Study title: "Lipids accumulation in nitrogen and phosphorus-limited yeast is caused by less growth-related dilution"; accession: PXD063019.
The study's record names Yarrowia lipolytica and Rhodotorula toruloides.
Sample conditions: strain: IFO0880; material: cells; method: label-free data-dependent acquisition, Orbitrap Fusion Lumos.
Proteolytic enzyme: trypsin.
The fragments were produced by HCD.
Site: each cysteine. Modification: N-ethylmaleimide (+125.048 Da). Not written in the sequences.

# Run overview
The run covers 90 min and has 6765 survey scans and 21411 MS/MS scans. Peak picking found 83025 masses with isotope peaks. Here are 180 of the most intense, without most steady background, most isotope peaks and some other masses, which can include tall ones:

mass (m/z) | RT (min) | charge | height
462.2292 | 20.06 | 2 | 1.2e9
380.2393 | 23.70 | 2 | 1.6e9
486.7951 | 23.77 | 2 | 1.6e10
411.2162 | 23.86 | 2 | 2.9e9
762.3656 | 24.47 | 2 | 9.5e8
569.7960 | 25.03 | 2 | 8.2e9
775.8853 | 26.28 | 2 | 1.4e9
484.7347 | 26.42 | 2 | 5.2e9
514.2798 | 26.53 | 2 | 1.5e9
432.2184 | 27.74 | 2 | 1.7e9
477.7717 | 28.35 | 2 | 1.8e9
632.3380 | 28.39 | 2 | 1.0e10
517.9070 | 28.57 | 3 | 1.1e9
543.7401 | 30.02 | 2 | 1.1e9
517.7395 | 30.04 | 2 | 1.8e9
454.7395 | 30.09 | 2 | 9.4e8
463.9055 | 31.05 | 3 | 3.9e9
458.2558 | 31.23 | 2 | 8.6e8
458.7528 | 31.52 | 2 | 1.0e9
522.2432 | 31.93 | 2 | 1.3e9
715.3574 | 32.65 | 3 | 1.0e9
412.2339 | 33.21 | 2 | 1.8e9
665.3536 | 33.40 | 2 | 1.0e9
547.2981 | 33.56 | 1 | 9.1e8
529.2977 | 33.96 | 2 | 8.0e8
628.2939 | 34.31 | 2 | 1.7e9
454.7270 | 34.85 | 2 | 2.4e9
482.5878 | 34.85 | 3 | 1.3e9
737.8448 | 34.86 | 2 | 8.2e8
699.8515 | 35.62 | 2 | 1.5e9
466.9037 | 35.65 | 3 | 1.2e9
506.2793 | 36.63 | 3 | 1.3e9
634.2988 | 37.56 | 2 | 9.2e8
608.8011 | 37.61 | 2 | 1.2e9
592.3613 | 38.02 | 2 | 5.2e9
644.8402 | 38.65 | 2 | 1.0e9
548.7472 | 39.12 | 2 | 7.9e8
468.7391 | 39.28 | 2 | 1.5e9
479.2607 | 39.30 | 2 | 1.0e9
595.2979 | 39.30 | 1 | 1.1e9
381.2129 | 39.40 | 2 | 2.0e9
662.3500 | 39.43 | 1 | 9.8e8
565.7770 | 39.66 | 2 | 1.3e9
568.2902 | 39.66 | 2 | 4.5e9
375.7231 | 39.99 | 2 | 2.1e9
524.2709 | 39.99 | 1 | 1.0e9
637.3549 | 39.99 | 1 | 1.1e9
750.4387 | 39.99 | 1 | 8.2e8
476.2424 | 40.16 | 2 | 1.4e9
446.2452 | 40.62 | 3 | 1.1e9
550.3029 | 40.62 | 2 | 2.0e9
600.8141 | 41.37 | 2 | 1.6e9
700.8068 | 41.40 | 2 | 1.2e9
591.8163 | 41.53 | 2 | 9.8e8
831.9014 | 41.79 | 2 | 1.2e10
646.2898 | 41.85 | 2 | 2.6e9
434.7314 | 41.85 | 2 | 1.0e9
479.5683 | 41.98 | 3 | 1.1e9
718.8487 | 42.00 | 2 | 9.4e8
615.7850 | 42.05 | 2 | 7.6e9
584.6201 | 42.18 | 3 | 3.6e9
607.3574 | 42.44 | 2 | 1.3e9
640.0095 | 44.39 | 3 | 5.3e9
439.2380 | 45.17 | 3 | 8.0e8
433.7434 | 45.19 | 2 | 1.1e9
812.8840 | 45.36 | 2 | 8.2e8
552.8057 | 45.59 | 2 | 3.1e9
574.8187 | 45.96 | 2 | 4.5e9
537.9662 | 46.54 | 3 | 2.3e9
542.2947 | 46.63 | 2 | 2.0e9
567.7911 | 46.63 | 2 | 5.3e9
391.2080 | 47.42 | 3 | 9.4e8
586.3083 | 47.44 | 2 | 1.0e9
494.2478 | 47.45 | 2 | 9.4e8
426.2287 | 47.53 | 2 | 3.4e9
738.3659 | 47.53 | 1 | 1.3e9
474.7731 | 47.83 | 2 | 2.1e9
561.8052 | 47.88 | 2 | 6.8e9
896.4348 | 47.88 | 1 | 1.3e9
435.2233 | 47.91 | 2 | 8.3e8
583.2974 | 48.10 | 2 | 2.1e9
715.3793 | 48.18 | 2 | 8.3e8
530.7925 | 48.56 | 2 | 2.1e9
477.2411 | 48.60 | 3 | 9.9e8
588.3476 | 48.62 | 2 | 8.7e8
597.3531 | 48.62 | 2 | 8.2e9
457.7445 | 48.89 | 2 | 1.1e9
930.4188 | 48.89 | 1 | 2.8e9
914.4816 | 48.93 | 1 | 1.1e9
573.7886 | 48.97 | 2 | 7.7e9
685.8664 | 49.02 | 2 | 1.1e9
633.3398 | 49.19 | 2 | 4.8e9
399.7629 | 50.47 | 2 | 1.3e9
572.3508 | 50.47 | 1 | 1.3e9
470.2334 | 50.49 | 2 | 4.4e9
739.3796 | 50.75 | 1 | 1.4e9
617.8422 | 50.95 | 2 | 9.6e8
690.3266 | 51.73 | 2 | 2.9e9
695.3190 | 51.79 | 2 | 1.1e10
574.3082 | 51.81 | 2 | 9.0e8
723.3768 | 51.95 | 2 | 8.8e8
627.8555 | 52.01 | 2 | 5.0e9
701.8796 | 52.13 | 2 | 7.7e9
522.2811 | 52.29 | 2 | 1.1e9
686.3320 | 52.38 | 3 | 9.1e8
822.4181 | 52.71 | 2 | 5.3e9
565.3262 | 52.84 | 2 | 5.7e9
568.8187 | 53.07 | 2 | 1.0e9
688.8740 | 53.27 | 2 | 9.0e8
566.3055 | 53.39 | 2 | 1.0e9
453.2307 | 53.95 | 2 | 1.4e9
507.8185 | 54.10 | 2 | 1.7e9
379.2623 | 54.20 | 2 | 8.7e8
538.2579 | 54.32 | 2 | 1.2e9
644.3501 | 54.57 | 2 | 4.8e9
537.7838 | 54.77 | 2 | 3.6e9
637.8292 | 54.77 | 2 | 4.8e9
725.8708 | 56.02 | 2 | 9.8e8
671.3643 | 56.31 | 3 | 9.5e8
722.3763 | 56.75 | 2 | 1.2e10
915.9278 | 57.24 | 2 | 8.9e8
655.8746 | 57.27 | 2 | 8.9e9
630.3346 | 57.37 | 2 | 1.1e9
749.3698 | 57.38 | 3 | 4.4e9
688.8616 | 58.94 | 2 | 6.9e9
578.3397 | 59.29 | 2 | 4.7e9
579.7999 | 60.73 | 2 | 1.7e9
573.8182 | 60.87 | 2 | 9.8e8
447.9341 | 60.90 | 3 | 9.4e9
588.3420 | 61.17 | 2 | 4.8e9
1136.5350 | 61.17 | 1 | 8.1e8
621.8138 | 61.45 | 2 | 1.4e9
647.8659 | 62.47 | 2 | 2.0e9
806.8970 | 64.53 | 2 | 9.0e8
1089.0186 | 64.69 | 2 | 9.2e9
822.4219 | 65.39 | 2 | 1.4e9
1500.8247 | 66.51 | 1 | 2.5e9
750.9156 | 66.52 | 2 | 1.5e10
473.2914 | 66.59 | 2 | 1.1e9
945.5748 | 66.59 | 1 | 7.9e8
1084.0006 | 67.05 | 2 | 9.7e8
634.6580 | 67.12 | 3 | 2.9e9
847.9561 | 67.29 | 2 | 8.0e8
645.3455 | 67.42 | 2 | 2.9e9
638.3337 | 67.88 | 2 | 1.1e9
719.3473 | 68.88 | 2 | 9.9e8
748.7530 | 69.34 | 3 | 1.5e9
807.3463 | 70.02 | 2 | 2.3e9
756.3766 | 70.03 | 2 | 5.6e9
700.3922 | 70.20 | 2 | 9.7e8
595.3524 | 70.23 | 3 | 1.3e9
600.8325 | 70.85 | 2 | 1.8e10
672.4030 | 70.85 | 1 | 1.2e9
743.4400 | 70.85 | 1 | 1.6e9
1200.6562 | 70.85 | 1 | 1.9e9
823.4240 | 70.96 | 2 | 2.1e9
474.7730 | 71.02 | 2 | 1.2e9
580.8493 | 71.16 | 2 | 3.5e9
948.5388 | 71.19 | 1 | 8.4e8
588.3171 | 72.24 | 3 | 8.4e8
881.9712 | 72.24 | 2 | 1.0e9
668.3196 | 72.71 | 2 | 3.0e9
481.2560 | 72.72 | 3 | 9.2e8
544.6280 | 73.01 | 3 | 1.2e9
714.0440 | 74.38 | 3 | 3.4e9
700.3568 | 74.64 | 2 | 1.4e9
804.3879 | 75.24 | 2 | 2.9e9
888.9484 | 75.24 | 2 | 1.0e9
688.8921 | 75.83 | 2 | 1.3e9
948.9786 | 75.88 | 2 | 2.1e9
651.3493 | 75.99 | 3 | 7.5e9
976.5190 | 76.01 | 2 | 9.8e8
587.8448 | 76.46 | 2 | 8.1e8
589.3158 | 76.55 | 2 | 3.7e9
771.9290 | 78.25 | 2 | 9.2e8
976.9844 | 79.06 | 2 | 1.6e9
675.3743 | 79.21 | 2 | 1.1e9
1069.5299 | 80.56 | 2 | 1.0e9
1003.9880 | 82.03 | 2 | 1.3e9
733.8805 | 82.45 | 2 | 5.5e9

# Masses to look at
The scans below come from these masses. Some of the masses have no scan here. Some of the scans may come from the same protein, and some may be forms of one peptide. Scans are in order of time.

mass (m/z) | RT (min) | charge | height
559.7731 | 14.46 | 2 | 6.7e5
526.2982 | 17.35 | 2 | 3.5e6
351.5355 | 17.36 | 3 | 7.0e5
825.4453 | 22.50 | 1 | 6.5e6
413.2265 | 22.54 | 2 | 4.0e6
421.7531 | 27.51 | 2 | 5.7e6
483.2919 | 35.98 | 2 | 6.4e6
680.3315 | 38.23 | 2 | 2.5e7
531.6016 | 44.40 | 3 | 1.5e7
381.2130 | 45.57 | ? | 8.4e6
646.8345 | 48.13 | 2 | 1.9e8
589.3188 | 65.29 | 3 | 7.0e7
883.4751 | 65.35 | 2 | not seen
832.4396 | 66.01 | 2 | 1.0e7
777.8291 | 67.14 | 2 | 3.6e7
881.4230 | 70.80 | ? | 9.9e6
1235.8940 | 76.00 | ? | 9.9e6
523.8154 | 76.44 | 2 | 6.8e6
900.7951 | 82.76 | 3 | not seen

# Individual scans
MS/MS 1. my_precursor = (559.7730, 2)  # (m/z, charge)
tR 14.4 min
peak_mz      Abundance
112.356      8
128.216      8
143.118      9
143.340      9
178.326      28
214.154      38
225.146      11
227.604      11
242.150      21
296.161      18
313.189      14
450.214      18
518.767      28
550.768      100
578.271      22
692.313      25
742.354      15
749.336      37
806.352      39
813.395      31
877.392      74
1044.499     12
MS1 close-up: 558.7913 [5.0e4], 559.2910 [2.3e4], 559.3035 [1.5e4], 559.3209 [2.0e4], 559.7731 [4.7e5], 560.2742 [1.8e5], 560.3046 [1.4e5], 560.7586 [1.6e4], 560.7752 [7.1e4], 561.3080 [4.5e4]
Call: QLAGGGGGAAM[Oxidation]GR, 0.95
Source protein: a variant or close relative of BY PROTMAP: gi|342319919|gb|EGU11864.1| Pre-mRNA-processing ATP-dependent RNA helicase PRP5 [Rhodotorula glutinis ATCC 204091] (FGENESH: predicted gene_2.226, A0A0K3CDE0)
Peak assignments: 450.214 = y4, 578.271 = y6, 692.313 = y8, 749.336 = y9, 806.352 = y10, 877.392 = y11, 242.150 = b2, 313.189 = b3, 742.354 = y10-CH4SO, 813.395 = y11-CH4SO, 296.161 = b3-NH3, 214.154 = a2, 550.768 = prec-H2O++

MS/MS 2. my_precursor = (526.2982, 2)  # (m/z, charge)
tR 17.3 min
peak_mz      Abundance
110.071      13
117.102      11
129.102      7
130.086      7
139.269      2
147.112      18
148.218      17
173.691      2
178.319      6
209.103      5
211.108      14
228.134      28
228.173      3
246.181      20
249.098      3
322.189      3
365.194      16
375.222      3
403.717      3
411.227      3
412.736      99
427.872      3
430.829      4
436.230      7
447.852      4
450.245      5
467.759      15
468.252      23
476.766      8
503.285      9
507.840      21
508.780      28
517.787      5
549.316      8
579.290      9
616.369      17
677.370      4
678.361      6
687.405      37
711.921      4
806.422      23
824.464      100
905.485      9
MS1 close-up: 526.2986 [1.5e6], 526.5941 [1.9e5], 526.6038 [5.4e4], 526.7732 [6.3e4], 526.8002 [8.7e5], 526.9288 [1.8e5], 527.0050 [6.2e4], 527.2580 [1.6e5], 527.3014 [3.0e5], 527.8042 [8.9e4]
Call: VQHAIQEVK, 0.99
Source protein: BY PROTMAP: gi|342319919|gb|EGU11864.1| Pre-mRNA-processing ATP-dependent RNA helicase PRP5 [Rhodotorula glutinis ATCC 204091] (FGENESH: predicted gene_2.226, A0A0K3CDE0)
Peak assignments: 147.112 = y1, 246.181 = y2, 375.222 = y3, 503.285 = y4, 616.369 = y5, 687.405 = y6, 824.464 = y7, 412.736 = y7++, 476.766 = y8++, 228.134 = b2, 365.194 = b3, 436.230 = b4, 549.316 = b5, 677.370 = b6, 806.422 = b7, 403.717 = b7++, 905.485 = b8, 129.102 = y1-H2O, 130.086 = y1-NH3, 228.173 = y2-H2O, 467.759 = y8-H2O++, 468.252 = y8-NH3++, 211.108 = b2-NH3, 517.787 = prec-NH3++, 209.103 = internal HA, 322.189 = internal HAI, 450.245 = internal QHAI, 110.071 = Imm-H

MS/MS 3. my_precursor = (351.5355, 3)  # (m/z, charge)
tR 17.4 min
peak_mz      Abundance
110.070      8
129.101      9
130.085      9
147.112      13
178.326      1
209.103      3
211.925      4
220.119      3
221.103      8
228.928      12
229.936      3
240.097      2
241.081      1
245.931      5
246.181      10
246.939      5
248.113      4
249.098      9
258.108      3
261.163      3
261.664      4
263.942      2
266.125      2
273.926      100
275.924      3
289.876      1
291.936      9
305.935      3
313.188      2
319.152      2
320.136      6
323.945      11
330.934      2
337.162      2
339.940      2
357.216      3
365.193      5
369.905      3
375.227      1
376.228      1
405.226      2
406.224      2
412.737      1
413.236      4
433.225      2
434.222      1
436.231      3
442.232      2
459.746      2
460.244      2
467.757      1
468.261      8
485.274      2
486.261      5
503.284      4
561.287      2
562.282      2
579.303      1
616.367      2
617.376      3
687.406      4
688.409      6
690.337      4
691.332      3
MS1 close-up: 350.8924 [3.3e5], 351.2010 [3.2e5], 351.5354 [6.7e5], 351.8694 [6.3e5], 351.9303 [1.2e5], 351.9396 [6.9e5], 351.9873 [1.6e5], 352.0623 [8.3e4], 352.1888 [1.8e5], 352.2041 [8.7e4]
Call: VQHAIQEVK picked at isotope +1, 0.99
Source protein: BY PROTMAP: gi|342319919|gb|EGU11864.1| Pre-mRNA-processing ATP-dependent RNA helicase PRP5 [Rhodotorula glutinis ATCC 204091] (FGENESH: predicted gene_2.226, A0A0K3CDE0)
Peak assignments: 147.112 = y1, 246.181 = y2, 375.227 = y3, 503.284 = y4, 616.367 = y5, 687.406 = y6, 412.737 = y7++, 365.193 = b3, 436.231 = b4, 129.101 = y1-H2O, 130.085 = y1-NH3, 357.216 = y3-H2O, 485.274 = y4-H2O, 486.261 = y4-NH3, 467.757 = y8-H2O++, 313.188 = internal AIQ, 337.162 = internal QHA, 442.232 = internal AIQE, 110.070 = Imm-H, 413.236 = y7++ 13C, 468.261 = y8-H2O++ 13C, 617.376 = y5 13C, 688.409 = y6 13C

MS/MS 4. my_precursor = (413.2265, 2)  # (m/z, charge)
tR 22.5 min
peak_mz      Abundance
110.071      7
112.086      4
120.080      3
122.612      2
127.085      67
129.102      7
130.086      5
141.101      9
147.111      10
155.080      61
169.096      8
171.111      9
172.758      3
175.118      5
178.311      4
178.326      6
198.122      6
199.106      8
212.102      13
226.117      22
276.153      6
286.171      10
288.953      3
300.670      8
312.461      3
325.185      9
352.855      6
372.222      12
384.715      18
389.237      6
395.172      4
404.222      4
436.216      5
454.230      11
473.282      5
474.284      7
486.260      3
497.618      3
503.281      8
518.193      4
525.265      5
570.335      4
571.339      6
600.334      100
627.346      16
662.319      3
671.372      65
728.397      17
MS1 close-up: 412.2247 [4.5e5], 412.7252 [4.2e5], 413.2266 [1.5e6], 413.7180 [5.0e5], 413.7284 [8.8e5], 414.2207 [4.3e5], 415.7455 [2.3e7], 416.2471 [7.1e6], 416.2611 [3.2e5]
Call: GPAPNLEK, 0.99
Source protein: BY PROTMAP: gi|342319919|gb|EGU11864.1| Pre-mRNA-processing ATP-dependent RNA helicase PRP5 [Rhodotorula glutinis ATCC 204091] (FGENESH: predicted gene_2.226, A0A0K3CDE0)
Peak assignments: 147.111 = y1, 276.153 = y2, 389.237 = y3, 503.281 = y4, 600.334 = y5, 300.670 = y5++, 671.372 = y6, 384.715 = y7++, 155.080 = b2, 226.117 = b3, 129.102 = y1-H2O, 130.086 = y1-NH3, 486.260 = y4-NH3, 662.319 = b7-NH3, 127.085 = a2, 198.122 = a3, 404.222 = prec-H2O++, 141.101 = internal PA-CO, 169.096 = internal PA, 212.102 = internal PN, 325.185 = internal PNL, 454.230 = internal PNLE

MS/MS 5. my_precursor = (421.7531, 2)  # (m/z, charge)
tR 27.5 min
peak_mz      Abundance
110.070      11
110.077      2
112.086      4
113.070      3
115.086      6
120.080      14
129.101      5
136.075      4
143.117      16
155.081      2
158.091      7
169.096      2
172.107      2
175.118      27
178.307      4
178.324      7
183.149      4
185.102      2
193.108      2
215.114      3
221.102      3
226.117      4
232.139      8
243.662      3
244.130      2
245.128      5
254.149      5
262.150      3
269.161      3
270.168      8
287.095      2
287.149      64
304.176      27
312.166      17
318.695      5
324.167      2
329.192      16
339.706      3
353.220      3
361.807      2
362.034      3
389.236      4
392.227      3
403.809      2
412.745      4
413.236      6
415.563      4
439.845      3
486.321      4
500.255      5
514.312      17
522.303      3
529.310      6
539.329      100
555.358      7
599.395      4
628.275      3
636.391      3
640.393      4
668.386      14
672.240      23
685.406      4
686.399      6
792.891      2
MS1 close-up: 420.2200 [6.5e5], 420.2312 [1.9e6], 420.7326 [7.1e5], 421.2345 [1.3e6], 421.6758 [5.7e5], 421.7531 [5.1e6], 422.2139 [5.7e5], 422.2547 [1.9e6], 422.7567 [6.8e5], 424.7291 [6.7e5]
Call: FRPLPGR, 0.70 or other, 0.30
Source protein: BY PROTMAP: gi|342319919|gb|EGU11864.1| Pre-mRNA-processing ATP-dependent RNA helicase PRP5 [Rhodotorula glutinis ATCC 204091] (FGENESH: predicted gene_2.226, A0A0K3CDE0), if the peptide is right
Peak assignments: 175.118 = y1, 232.139 = y2, 329.192 = y3, 539.329 = y5, 270.168 = y5++, 304.176 = b2, 514.312 = b4, 668.386 = b6, 158.091 = y1-NH3, 215.114 = y2-NH3, 312.166 = y3-NH3, 522.303 = y5-NH3, 339.706 = y6-NH3++, 287.149 = b2-NH3, 640.393 = a6, 412.745 = prec-H2O++, 413.236 = prec-NH3++, 155.081 = internal PG, 112.086 = Imm-R-NH3, 120.080 = Imm-F

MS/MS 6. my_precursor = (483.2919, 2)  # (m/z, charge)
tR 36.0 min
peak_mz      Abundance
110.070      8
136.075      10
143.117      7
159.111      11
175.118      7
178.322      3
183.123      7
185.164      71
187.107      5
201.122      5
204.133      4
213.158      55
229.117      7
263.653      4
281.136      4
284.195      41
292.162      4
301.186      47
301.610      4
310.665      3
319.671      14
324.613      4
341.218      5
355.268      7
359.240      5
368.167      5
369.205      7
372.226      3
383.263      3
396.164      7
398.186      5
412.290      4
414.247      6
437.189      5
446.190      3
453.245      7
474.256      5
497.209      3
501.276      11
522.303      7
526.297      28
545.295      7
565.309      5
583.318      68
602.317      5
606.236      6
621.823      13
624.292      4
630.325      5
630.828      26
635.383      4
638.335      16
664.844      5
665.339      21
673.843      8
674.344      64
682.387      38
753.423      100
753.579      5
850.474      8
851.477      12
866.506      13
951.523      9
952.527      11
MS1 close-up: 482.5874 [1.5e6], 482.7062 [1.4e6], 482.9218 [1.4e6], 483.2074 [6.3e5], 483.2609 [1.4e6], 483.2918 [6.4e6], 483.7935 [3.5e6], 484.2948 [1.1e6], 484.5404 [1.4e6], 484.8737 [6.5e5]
Call: VLAVGPGAPGK, 0.99
Source protein: BY PROTMAP: gi|472586385|gb|EMS23913.1| chaperonin GroES [Rhodosporidium toruloides NP11] gi|647397527|emb|CDR40605.1| RHTO0S05e05402g1_1 [Rhodosporidium toruloides] (FGENESH: predicted gene_12.80, A0A0K3CK32)
Peak assignments: 204.133 = y2, 301.186 = y3, 372.226 = y4, 526.297 = y6, 263.653 = y6++, 583.318 = y7, 292.162 = y7++, 682.387 = y8, 753.423 = y9, 866.506 = y10, 213.158 = b2, 284.195 = b3, 383.263 = b4, 187.107 = y2-NH3, 185.164 = a2, 355.268 = a4, 341.218 = internal LAVG

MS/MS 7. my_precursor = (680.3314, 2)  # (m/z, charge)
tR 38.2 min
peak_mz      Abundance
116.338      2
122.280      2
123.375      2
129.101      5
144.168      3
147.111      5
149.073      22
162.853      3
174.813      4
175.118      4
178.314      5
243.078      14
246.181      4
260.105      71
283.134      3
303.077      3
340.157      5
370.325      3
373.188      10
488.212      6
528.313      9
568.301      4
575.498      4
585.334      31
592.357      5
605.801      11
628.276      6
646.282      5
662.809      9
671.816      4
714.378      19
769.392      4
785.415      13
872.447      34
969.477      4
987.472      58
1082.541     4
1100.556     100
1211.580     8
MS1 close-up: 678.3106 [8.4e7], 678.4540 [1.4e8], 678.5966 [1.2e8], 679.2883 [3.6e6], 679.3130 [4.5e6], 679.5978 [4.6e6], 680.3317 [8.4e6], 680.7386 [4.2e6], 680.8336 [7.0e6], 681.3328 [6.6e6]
Call: MQLDSAEGPANVK, 0.99
Source protein: BY PROTMAP: gi|342319919|gb|EGU11864.1| Pre-mRNA-processing ATP-dependent RNA helicase PRP5 [Rhodotorula glutinis ATCC 204091] (FGENESH: predicted gene_2.226, A0A0K3CDE0)
Peak assignments: 147.111 = y1, 246.181 = y2, 528.313 = y5, 585.334 = y6, 714.378 = y7, 785.415 = y8, 872.447 = y9, 987.472 = y10, 1100.556 = y11, 260.105 = b2, 373.188 = b3, 488.212 = b4, 646.282 = b6, 129.101 = y1-H2O, 568.301 = y6-NH3, 1082.541 = y11-H2O, 1211.580 = y12-NH3, 605.801 = y12-H2O++, 243.078 = b2-NH3, 628.276 = b6-H2O, 671.816 = prec-NH3++

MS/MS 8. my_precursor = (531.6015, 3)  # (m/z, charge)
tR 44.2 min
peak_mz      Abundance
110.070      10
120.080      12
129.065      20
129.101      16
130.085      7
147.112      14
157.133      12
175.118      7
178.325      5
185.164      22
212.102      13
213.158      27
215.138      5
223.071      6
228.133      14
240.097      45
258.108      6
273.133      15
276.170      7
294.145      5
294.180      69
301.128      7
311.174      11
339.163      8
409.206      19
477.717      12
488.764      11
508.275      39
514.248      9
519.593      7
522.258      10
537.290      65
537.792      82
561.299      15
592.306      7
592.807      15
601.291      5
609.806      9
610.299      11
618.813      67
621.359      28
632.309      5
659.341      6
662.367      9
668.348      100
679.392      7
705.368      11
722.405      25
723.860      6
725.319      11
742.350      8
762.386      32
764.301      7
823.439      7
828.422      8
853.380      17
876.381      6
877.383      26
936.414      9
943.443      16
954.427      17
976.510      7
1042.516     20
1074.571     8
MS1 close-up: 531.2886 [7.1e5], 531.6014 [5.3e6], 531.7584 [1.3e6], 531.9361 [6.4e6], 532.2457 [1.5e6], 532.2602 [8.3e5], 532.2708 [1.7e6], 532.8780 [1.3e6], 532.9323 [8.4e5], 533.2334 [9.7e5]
Call: EQVDRDQTIVDFK, 0.99
Source protein: BY PROTMAP: gi|342319919|gb|EGU11864.1| Pre-mRNA-processing ATP-dependent RNA helicase PRP5 [Rhodotorula glutinis ATCC 204091] (FGENESH: predicted gene_2.226, A0A0K3CDE0)
Peak assignments: 147.112 = y1, 294.180 = y2, 409.206 = y3, 508.275 = y4, 621.359 = y5, 722.405 = y6, 561.299 = y9++, 618.813 = y10++, 668.348 = y11++, 258.108 = b2, 129.101 = y1-H2O, 130.085 = y1-NH3, 276.170 = y2-H2O, 609.806 = y10-H2O++, 659.341 = y11-H2O++, 240.097 = b2-H2O, 339.163 = b3-H2O, 725.319 = b6-H2O, 853.380 = b7-H2O, 954.427 = b8-H2O, 477.717 = b8-H2O++, 185.164 = internal IV-CO, 213.158 = internal IV, 215.138 = internal TI, 228.133 = internal QV, 120.080 = Imm-F

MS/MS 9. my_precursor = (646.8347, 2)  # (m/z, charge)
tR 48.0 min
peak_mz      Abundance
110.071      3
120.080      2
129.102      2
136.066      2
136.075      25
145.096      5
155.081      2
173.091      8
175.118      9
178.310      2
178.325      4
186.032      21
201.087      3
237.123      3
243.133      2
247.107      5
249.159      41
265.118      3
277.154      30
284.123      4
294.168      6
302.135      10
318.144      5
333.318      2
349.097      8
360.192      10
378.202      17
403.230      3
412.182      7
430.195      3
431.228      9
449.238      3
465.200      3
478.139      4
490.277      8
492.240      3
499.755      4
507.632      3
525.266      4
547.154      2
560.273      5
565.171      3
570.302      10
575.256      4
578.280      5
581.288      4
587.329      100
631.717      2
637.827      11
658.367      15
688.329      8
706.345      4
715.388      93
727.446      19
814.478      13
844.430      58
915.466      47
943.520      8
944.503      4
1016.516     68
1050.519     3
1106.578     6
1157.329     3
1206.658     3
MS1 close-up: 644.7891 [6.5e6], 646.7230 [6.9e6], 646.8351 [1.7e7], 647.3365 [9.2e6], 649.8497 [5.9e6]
Call: LYTAEGAPPAFR, 0.99
Source protein: Small ribosomal subunit protein mS33 (FGENESH: predicted gene_7.183, A0A0K3CH63)
Peak assignments: 175.118 = y1, 490.277 = y4, 587.329 = y5, 658.367 = y6, 715.388 = y7, 844.430 = y8, 915.466 = y9, 1016.516 = y10, 277.154 = b2, 378.202 = b3, 449.238 = b4, 578.280 = b5, 706.345 = b7, 570.302 = y5-NH3, 499.755 = y10-H2O++, 581.288 = y11-H2O++, 360.192 = b3-H2O, 431.228 = b4-H2O, 560.273 = b5-H2O, 688.329 = b7-H2O, 249.159 = a2, 637.827 = prec-H2O++, 145.096 = internal TA-CO, 155.081 = internal TA-H2O, 173.091 = internal TA, 201.087 = internal AE, 237.123 = internal YT-CO, 247.107 = internal YT-H2O, 265.118 = internal YT, 284.123 = internal TAE-H2O, 302.135 = internal TAE, 465.200 = internal YTAE, 120.080 = Imm-F, 136.075 = Imm-Y

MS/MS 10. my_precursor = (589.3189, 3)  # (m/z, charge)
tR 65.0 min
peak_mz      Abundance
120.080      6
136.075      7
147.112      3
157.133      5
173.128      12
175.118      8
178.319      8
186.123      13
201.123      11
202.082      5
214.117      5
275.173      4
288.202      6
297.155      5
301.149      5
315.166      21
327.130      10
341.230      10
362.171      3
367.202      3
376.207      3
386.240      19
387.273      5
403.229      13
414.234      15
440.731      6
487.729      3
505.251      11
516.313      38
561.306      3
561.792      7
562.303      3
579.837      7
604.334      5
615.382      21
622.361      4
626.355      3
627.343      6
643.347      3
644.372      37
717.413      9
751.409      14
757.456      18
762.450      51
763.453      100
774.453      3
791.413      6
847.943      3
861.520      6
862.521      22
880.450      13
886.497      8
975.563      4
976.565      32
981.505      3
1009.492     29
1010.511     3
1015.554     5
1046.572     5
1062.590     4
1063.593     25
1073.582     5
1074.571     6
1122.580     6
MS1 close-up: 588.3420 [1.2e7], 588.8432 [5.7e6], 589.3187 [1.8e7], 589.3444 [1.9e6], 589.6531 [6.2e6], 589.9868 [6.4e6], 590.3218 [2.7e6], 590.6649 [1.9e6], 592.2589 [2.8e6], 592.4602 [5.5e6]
Call: ALRPPSEEELQEVLR, 0.99
Source protein: Uncharacterized protein (FGENESH: predicted gene_16.134, A0A0K3CRC0)
Peak assignments: 175.118 = y1, 288.202 = y2, 387.273 = y3, 516.313 = y4, 644.372 = y5, 757.456 = y6, 886.497 = y7, 1015.554 = y8, 791.413 = y13++, 847.943 = y14++, 341.230 = b3, 622.361 = b6, 751.409 = b7, 376.207 = b7++, 880.450 = b8, 440.731 = b8++, 1009.492 = b9, 505.251 = b9++, 1122.580 = b10, 561.792 = b10++, 626.355 = y5-H2O, 627.343 = y5-NH3, 367.202 = b7-H2O++, 157.133 = a2, 981.505 = a9
Further peaks fit a co-eluting peptide: LSNVFVIGAGAK, 2+, precursor 588.34. Ions: 147.112 = y1, 201.123 = b2, 275.173 = y3, 315.166 = b3, 403.229 = y5, 414.234 = b4, 561.306 = b5, 615.382 = y7, 762.450 = y8, 861.520 = y9, 975.563 = y10, 1062.590 = y11

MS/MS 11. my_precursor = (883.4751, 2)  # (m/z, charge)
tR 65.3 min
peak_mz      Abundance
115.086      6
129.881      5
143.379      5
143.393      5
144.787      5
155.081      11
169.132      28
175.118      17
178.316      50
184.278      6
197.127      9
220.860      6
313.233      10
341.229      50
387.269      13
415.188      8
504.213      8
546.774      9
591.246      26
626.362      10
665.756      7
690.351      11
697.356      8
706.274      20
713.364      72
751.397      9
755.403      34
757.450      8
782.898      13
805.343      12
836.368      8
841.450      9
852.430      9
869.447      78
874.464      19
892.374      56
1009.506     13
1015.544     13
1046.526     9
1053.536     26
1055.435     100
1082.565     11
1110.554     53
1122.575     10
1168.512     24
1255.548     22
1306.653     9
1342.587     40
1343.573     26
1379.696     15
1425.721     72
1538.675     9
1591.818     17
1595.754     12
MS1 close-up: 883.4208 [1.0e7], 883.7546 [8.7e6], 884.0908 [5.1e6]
The same neutral mass as scan 10, in a different charge state and at about the same time. Shared peaks include that scan's b3, b7, b9, b10, y1, y3, y6 and y8.
Call: ALRPPSEEELQEVLR, 0.90
Source protein: Uncharacterized protein (FGENESH: predicted gene_16.134, A0A0K3CRC0)
Peak assignments: 175.118 = y1, 387.269 = y3, 757.450 = y6, 1015.544 = y8, 1425.721 = y12, 713.364 = y12++, 341.229 = b3, 751.397 = b7, 1009.506 = b9, 1122.575 = b10, 1379.696 = b12, 690.351 = b12++, 1591.818 = b14, 626.362 = y5-H2O, 782.898 = y13-NH3++, 313.233 = a3, 874.464 = prec-H2O++

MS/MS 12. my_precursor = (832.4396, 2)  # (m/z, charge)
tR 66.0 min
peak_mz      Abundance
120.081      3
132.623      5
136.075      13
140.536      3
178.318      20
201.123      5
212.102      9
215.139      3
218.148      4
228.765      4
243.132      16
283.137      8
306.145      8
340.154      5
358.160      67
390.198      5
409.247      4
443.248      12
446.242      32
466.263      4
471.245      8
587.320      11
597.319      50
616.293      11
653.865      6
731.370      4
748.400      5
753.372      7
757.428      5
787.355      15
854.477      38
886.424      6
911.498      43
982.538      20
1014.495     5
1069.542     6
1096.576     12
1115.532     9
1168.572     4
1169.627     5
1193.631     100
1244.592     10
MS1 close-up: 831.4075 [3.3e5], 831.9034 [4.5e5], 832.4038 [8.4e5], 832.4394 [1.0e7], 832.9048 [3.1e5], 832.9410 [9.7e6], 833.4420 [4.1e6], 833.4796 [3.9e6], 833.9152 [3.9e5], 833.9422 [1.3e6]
Call: LEDLPNAGPPTLPMAK, 0.99
Source protein: BY PROTMAP: gi|472586307|gb|EMS23835.1| RNA exonuclease 1 [Rhodosporidium toruloides NP11] gi|647397606|emb|CDR40775.1| RHTO0S05e07140g1_1 [Rhodosporidium toruloides] (FGENESH: predicted gene_12.153, A0A0K3CN62)
Peak assignments: 218.148 = y2, 446.242 = y4, 757.428 = y7, 854.477 = y8, 911.498 = y9, 982.538 = y10, 1096.576 = y11, 1193.631 = y12, 597.319 = y12++, 653.865 = y13++, 243.132 = b2, 358.160 = b3, 471.245 = b4, 753.372 = b7, 201.123 = y2-NH3, 340.154 = b3-H2O, 215.139 = a2, 443.248 = a4, 212.102 = internal PN, 283.137 = internal PNA

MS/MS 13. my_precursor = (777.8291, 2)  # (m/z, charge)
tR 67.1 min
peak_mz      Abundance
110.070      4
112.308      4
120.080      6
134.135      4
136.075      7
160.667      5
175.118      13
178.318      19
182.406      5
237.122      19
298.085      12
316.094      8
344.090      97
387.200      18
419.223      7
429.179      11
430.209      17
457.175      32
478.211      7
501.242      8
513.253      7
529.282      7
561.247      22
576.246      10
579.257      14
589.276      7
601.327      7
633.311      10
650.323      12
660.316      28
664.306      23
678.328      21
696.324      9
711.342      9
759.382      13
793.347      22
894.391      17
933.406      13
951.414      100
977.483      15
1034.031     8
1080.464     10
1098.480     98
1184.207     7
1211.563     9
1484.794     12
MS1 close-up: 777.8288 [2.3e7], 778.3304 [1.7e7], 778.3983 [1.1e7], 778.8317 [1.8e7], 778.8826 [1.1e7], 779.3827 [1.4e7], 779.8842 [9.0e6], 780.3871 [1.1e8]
Call: CDIFGTEYNPDR, 0.99
Source protein: Small ribosomal subunit protein mS33 (FGENESH: predicted gene_7.183, A0A0K3CH63)
Peak assignments: 175.118 = y1, 387.200 = y3, 501.242 = y4, 664.306 = y5, 793.347 = y6, 894.391 = y7, 951.414 = y8, 1098.480 = y9, 1211.563 = y10, 344.090 = b2, 457.175 = b3, 933.406 = y8-H2O, 1080.464 = y9-H2O, 316.094 = a2, 429.179 = a3, 120.080 = Imm-F, 136.075 = Imm-Y

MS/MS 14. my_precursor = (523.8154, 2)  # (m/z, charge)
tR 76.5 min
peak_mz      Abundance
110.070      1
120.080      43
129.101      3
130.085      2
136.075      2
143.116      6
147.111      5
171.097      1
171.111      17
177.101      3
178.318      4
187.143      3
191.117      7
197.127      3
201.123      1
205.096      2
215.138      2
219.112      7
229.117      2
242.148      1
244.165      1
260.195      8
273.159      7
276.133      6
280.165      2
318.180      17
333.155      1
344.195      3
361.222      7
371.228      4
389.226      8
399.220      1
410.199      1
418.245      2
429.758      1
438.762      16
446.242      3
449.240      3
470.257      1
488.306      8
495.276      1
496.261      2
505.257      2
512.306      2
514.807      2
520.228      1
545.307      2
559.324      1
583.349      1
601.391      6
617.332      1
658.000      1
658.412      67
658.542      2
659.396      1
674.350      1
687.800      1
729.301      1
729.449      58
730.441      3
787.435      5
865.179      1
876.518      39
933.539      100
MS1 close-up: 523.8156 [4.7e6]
Call: IGFAGLVELK, 0.50 or IGFAGLVEIK, 0.50
Source protein: Uncharacterized protein (FGENESH: predicted gene_16.134, A0A0K3CRC0)
Peak assignments, taking the likeliest candidate: 147.111 = y1, 260.195 = y2, 488.306 = y4, 601.391 = y5, 658.412 = y6, 729.449 = y7, 876.518 = y8, 438.762 = y8++, 933.539 = y9, 171.111 = b2, 318.180 = b3, 446.242 = b5, 559.324 = b6, 787.435 = b8, 129.101 = y1-H2O, 130.085 = y1-NH3, 371.228 = y3-H2O, 429.758 = y8-H2O++, 143.116 = a2, 418.245 = a5, 514.807 = prec-H2O++, 177.101 = internal GF-CO, 191.117 = internal FA-CO, 201.123 = internal VE-CO, 205.096 = internal GF, 219.112 = internal FA, 229.117 = internal VE, 242.148 = internal AGL, 276.133 = internal GFA, 333.155 = internal GFAG, 399.220 = internal GLVE, 120.080 = Imm-F

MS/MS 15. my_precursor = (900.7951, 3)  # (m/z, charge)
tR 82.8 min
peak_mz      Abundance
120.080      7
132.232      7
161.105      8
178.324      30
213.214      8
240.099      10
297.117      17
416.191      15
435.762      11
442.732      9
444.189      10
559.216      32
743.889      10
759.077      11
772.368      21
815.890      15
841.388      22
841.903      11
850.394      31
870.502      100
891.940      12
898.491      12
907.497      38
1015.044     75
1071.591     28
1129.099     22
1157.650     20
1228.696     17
Call: [Gln->pyro-Glu]-QQGFDLGSAPHTHLASSLPSAVDILR, 0.90
Source protein: BY PROTMAP: gi|342319919|gb|EGU11864.1| Pre-mRNA-processing ATP-dependent RNA helicase PRP5 [Rhodotorula glutinis ATCC 204091] (FGENESH: predicted gene_2.226, A0A0K3CDE0)
Peak assignments: 870.502 = y8, 435.762 = y8++, 1157.650 = y11, 1228.696 = y12, 907.497 = y17++, 1015.044 = y20++, 1071.591 = y21++, 1129.099 = y22++, 240.099 = b2, 297.117 = b3, 444.189 = b4, 559.216 = b5, 772.368 = b15++, 815.890 = b16++, 898.491 = y17-H2O++, 850.394 = b17-H2O++, 416.191 = a4, 120.080 = Imm-F

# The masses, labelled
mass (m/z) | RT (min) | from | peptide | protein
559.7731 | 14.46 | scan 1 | QLAGGGGGAAM[Oxidation]GR | a variant or close relative of BY PROTMAP: gi|342319919|gb|EGU11864.1| Pre-mRNA-processing ATP-dependent RNA helicase PRP5 [Rhodotorula glutinis ATCC 204091] (A0A0K3CDE0)
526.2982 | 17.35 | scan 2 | VQHAIQEVK | BY PROTMAP: gi|342319919|gb|EGU11864.1| Pre-mRNA-processing ATP-dependent RNA helicase PRP5 [Rhodotorula glutinis ATCC 204091] (A0A0K3CDE0)
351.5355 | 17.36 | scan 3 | VQHAIQEVK picked at isotope +1 | BY PROTMAP: gi|342319919|gb|EGU11864.1| Pre-mRNA-processing ATP-dependent RNA helicase PRP5 [Rhodotorula glutinis ATCC 204091] (A0A0K3CDE0)
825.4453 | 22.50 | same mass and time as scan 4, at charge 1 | GPAPNLEK | BY PROTMAP: gi|342319919|gb|EGU11864.1| Pre-mRNA-processing ATP-dependent RNA helicase PRP5 [Rhodotorula glutinis ATCC 204091] (A0A0K3CDE0)
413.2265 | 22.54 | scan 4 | GPAPNLEK | BY PROTMAP: gi|342319919|gb|EGU11864.1| Pre-mRNA-processing ATP-dependent RNA helicase PRP5 [Rhodotorula glutinis ATCC 204091] (A0A0K3CDE0)
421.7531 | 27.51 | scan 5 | FRPLPGR (uncertain) | BY PROTMAP: gi|342319919|gb|EGU11864.1| Pre-mRNA-processing ATP-dependent RNA helicase PRP5 [Rhodotorula glutinis ATCC 204091] (A0A0K3CDE0), if the peptide is right
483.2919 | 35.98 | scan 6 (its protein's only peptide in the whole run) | VLAVGPGAPGK | BY PROTMAP: gi|472586385|gb|EMS23913.1| chaperonin GroES [Rhodosporidium toruloides NP11] gi|647397527|emb|CDR40605.1| RHTO0S05e05402g1_1 [Rhodosporidium toruloides] (A0A0K3CK32) (rests on one peptide)
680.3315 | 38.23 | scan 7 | MQLDSAEGPANVK | BY PROTMAP: gi|342319919|gb|EGU11864.1| Pre-mRNA-processing ATP-dependent RNA helicase PRP5 [Rhodotorula glutinis ATCC 204091] (A0A0K3CDE0)
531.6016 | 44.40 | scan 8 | EQVDRDQTIVDFK | BY PROTMAP: gi|342319919|gb|EGU11864.1| Pre-mRNA-processing ATP-dependent RNA helicase PRP5 [Rhodotorula glutinis ATCC 204091] (A0A0K3CDE0)
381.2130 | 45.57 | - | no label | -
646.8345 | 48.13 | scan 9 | LYTAEGAPPAFR | Small ribosomal subunit protein mS33 (A0A0K3CH63)
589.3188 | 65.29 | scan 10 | ALRPPSEEELQEVLR | Uncharacterized protein (A0A0K3CRC0)
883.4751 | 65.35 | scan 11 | ALRPPSEEELQEVLR | Uncharacterized protein (A0A0K3CRC0)
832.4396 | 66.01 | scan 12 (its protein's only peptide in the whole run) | LEDLPNAGPPTLPMAK | BY PROTMAP: gi|472586307|gb|EMS23835.1| RNA exonuclease 1 [Rhodosporidium toruloides NP11] gi|647397606|emb|CDR40775.1| RHTO0S05e07140g1_1 [Rhodosporidium toruloides] (A0A0K3CN62) (rests on one peptide)
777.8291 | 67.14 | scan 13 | CDIFGTEYNPDR | Small ribosomal subunit protein mS33 (A0A0K3CH63)
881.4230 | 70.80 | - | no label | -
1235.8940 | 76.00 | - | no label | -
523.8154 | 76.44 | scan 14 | IGFAGLVELK (I or L uncertain) | Uncharacterized protein (A0A0K3CRC0)
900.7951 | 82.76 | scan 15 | [Gln->pyro-Glu]-QQGFDLGSAPHTHLASSLPSAVDILR | BY PROTMAP: gi|342319919|gb|EGU11864.1| Pre-mRNA-processing ATP-dependent RNA helicase PRP5 [Rhodotorula glutinis ATCC 204091] (A0A0K3CDE0)

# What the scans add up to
- Scans 1, 2, 3, 4, 7, 8 and 15: 6 peptides of BY PROTMAP: gi|342319919|gb|EGU11864.1| Pre-mRNA-processing ATP-dependent RNA helicase PRP5 [Rhodotorula glutinis ATCC 204091] (FGENESH: predicted gene_2.226, A0A0K3CDE0) or of its close relatives. Scan 5 may belong here too.
- Scans 9 and 13: 2 peptides of Small ribosomal subunit protein mS33 (FGENESH: predicted gene_7.183, A0A0K3CH63). These scans cover residues 76-87 and 121-132 of its 167 residues.
- Scans 10, 11 and 14: 2 peptides of Uncharacterized protein (FGENESH: predicted gene_16.134, A0A0K3CRC0). These scans cover residues 89-113 of its 217 residues.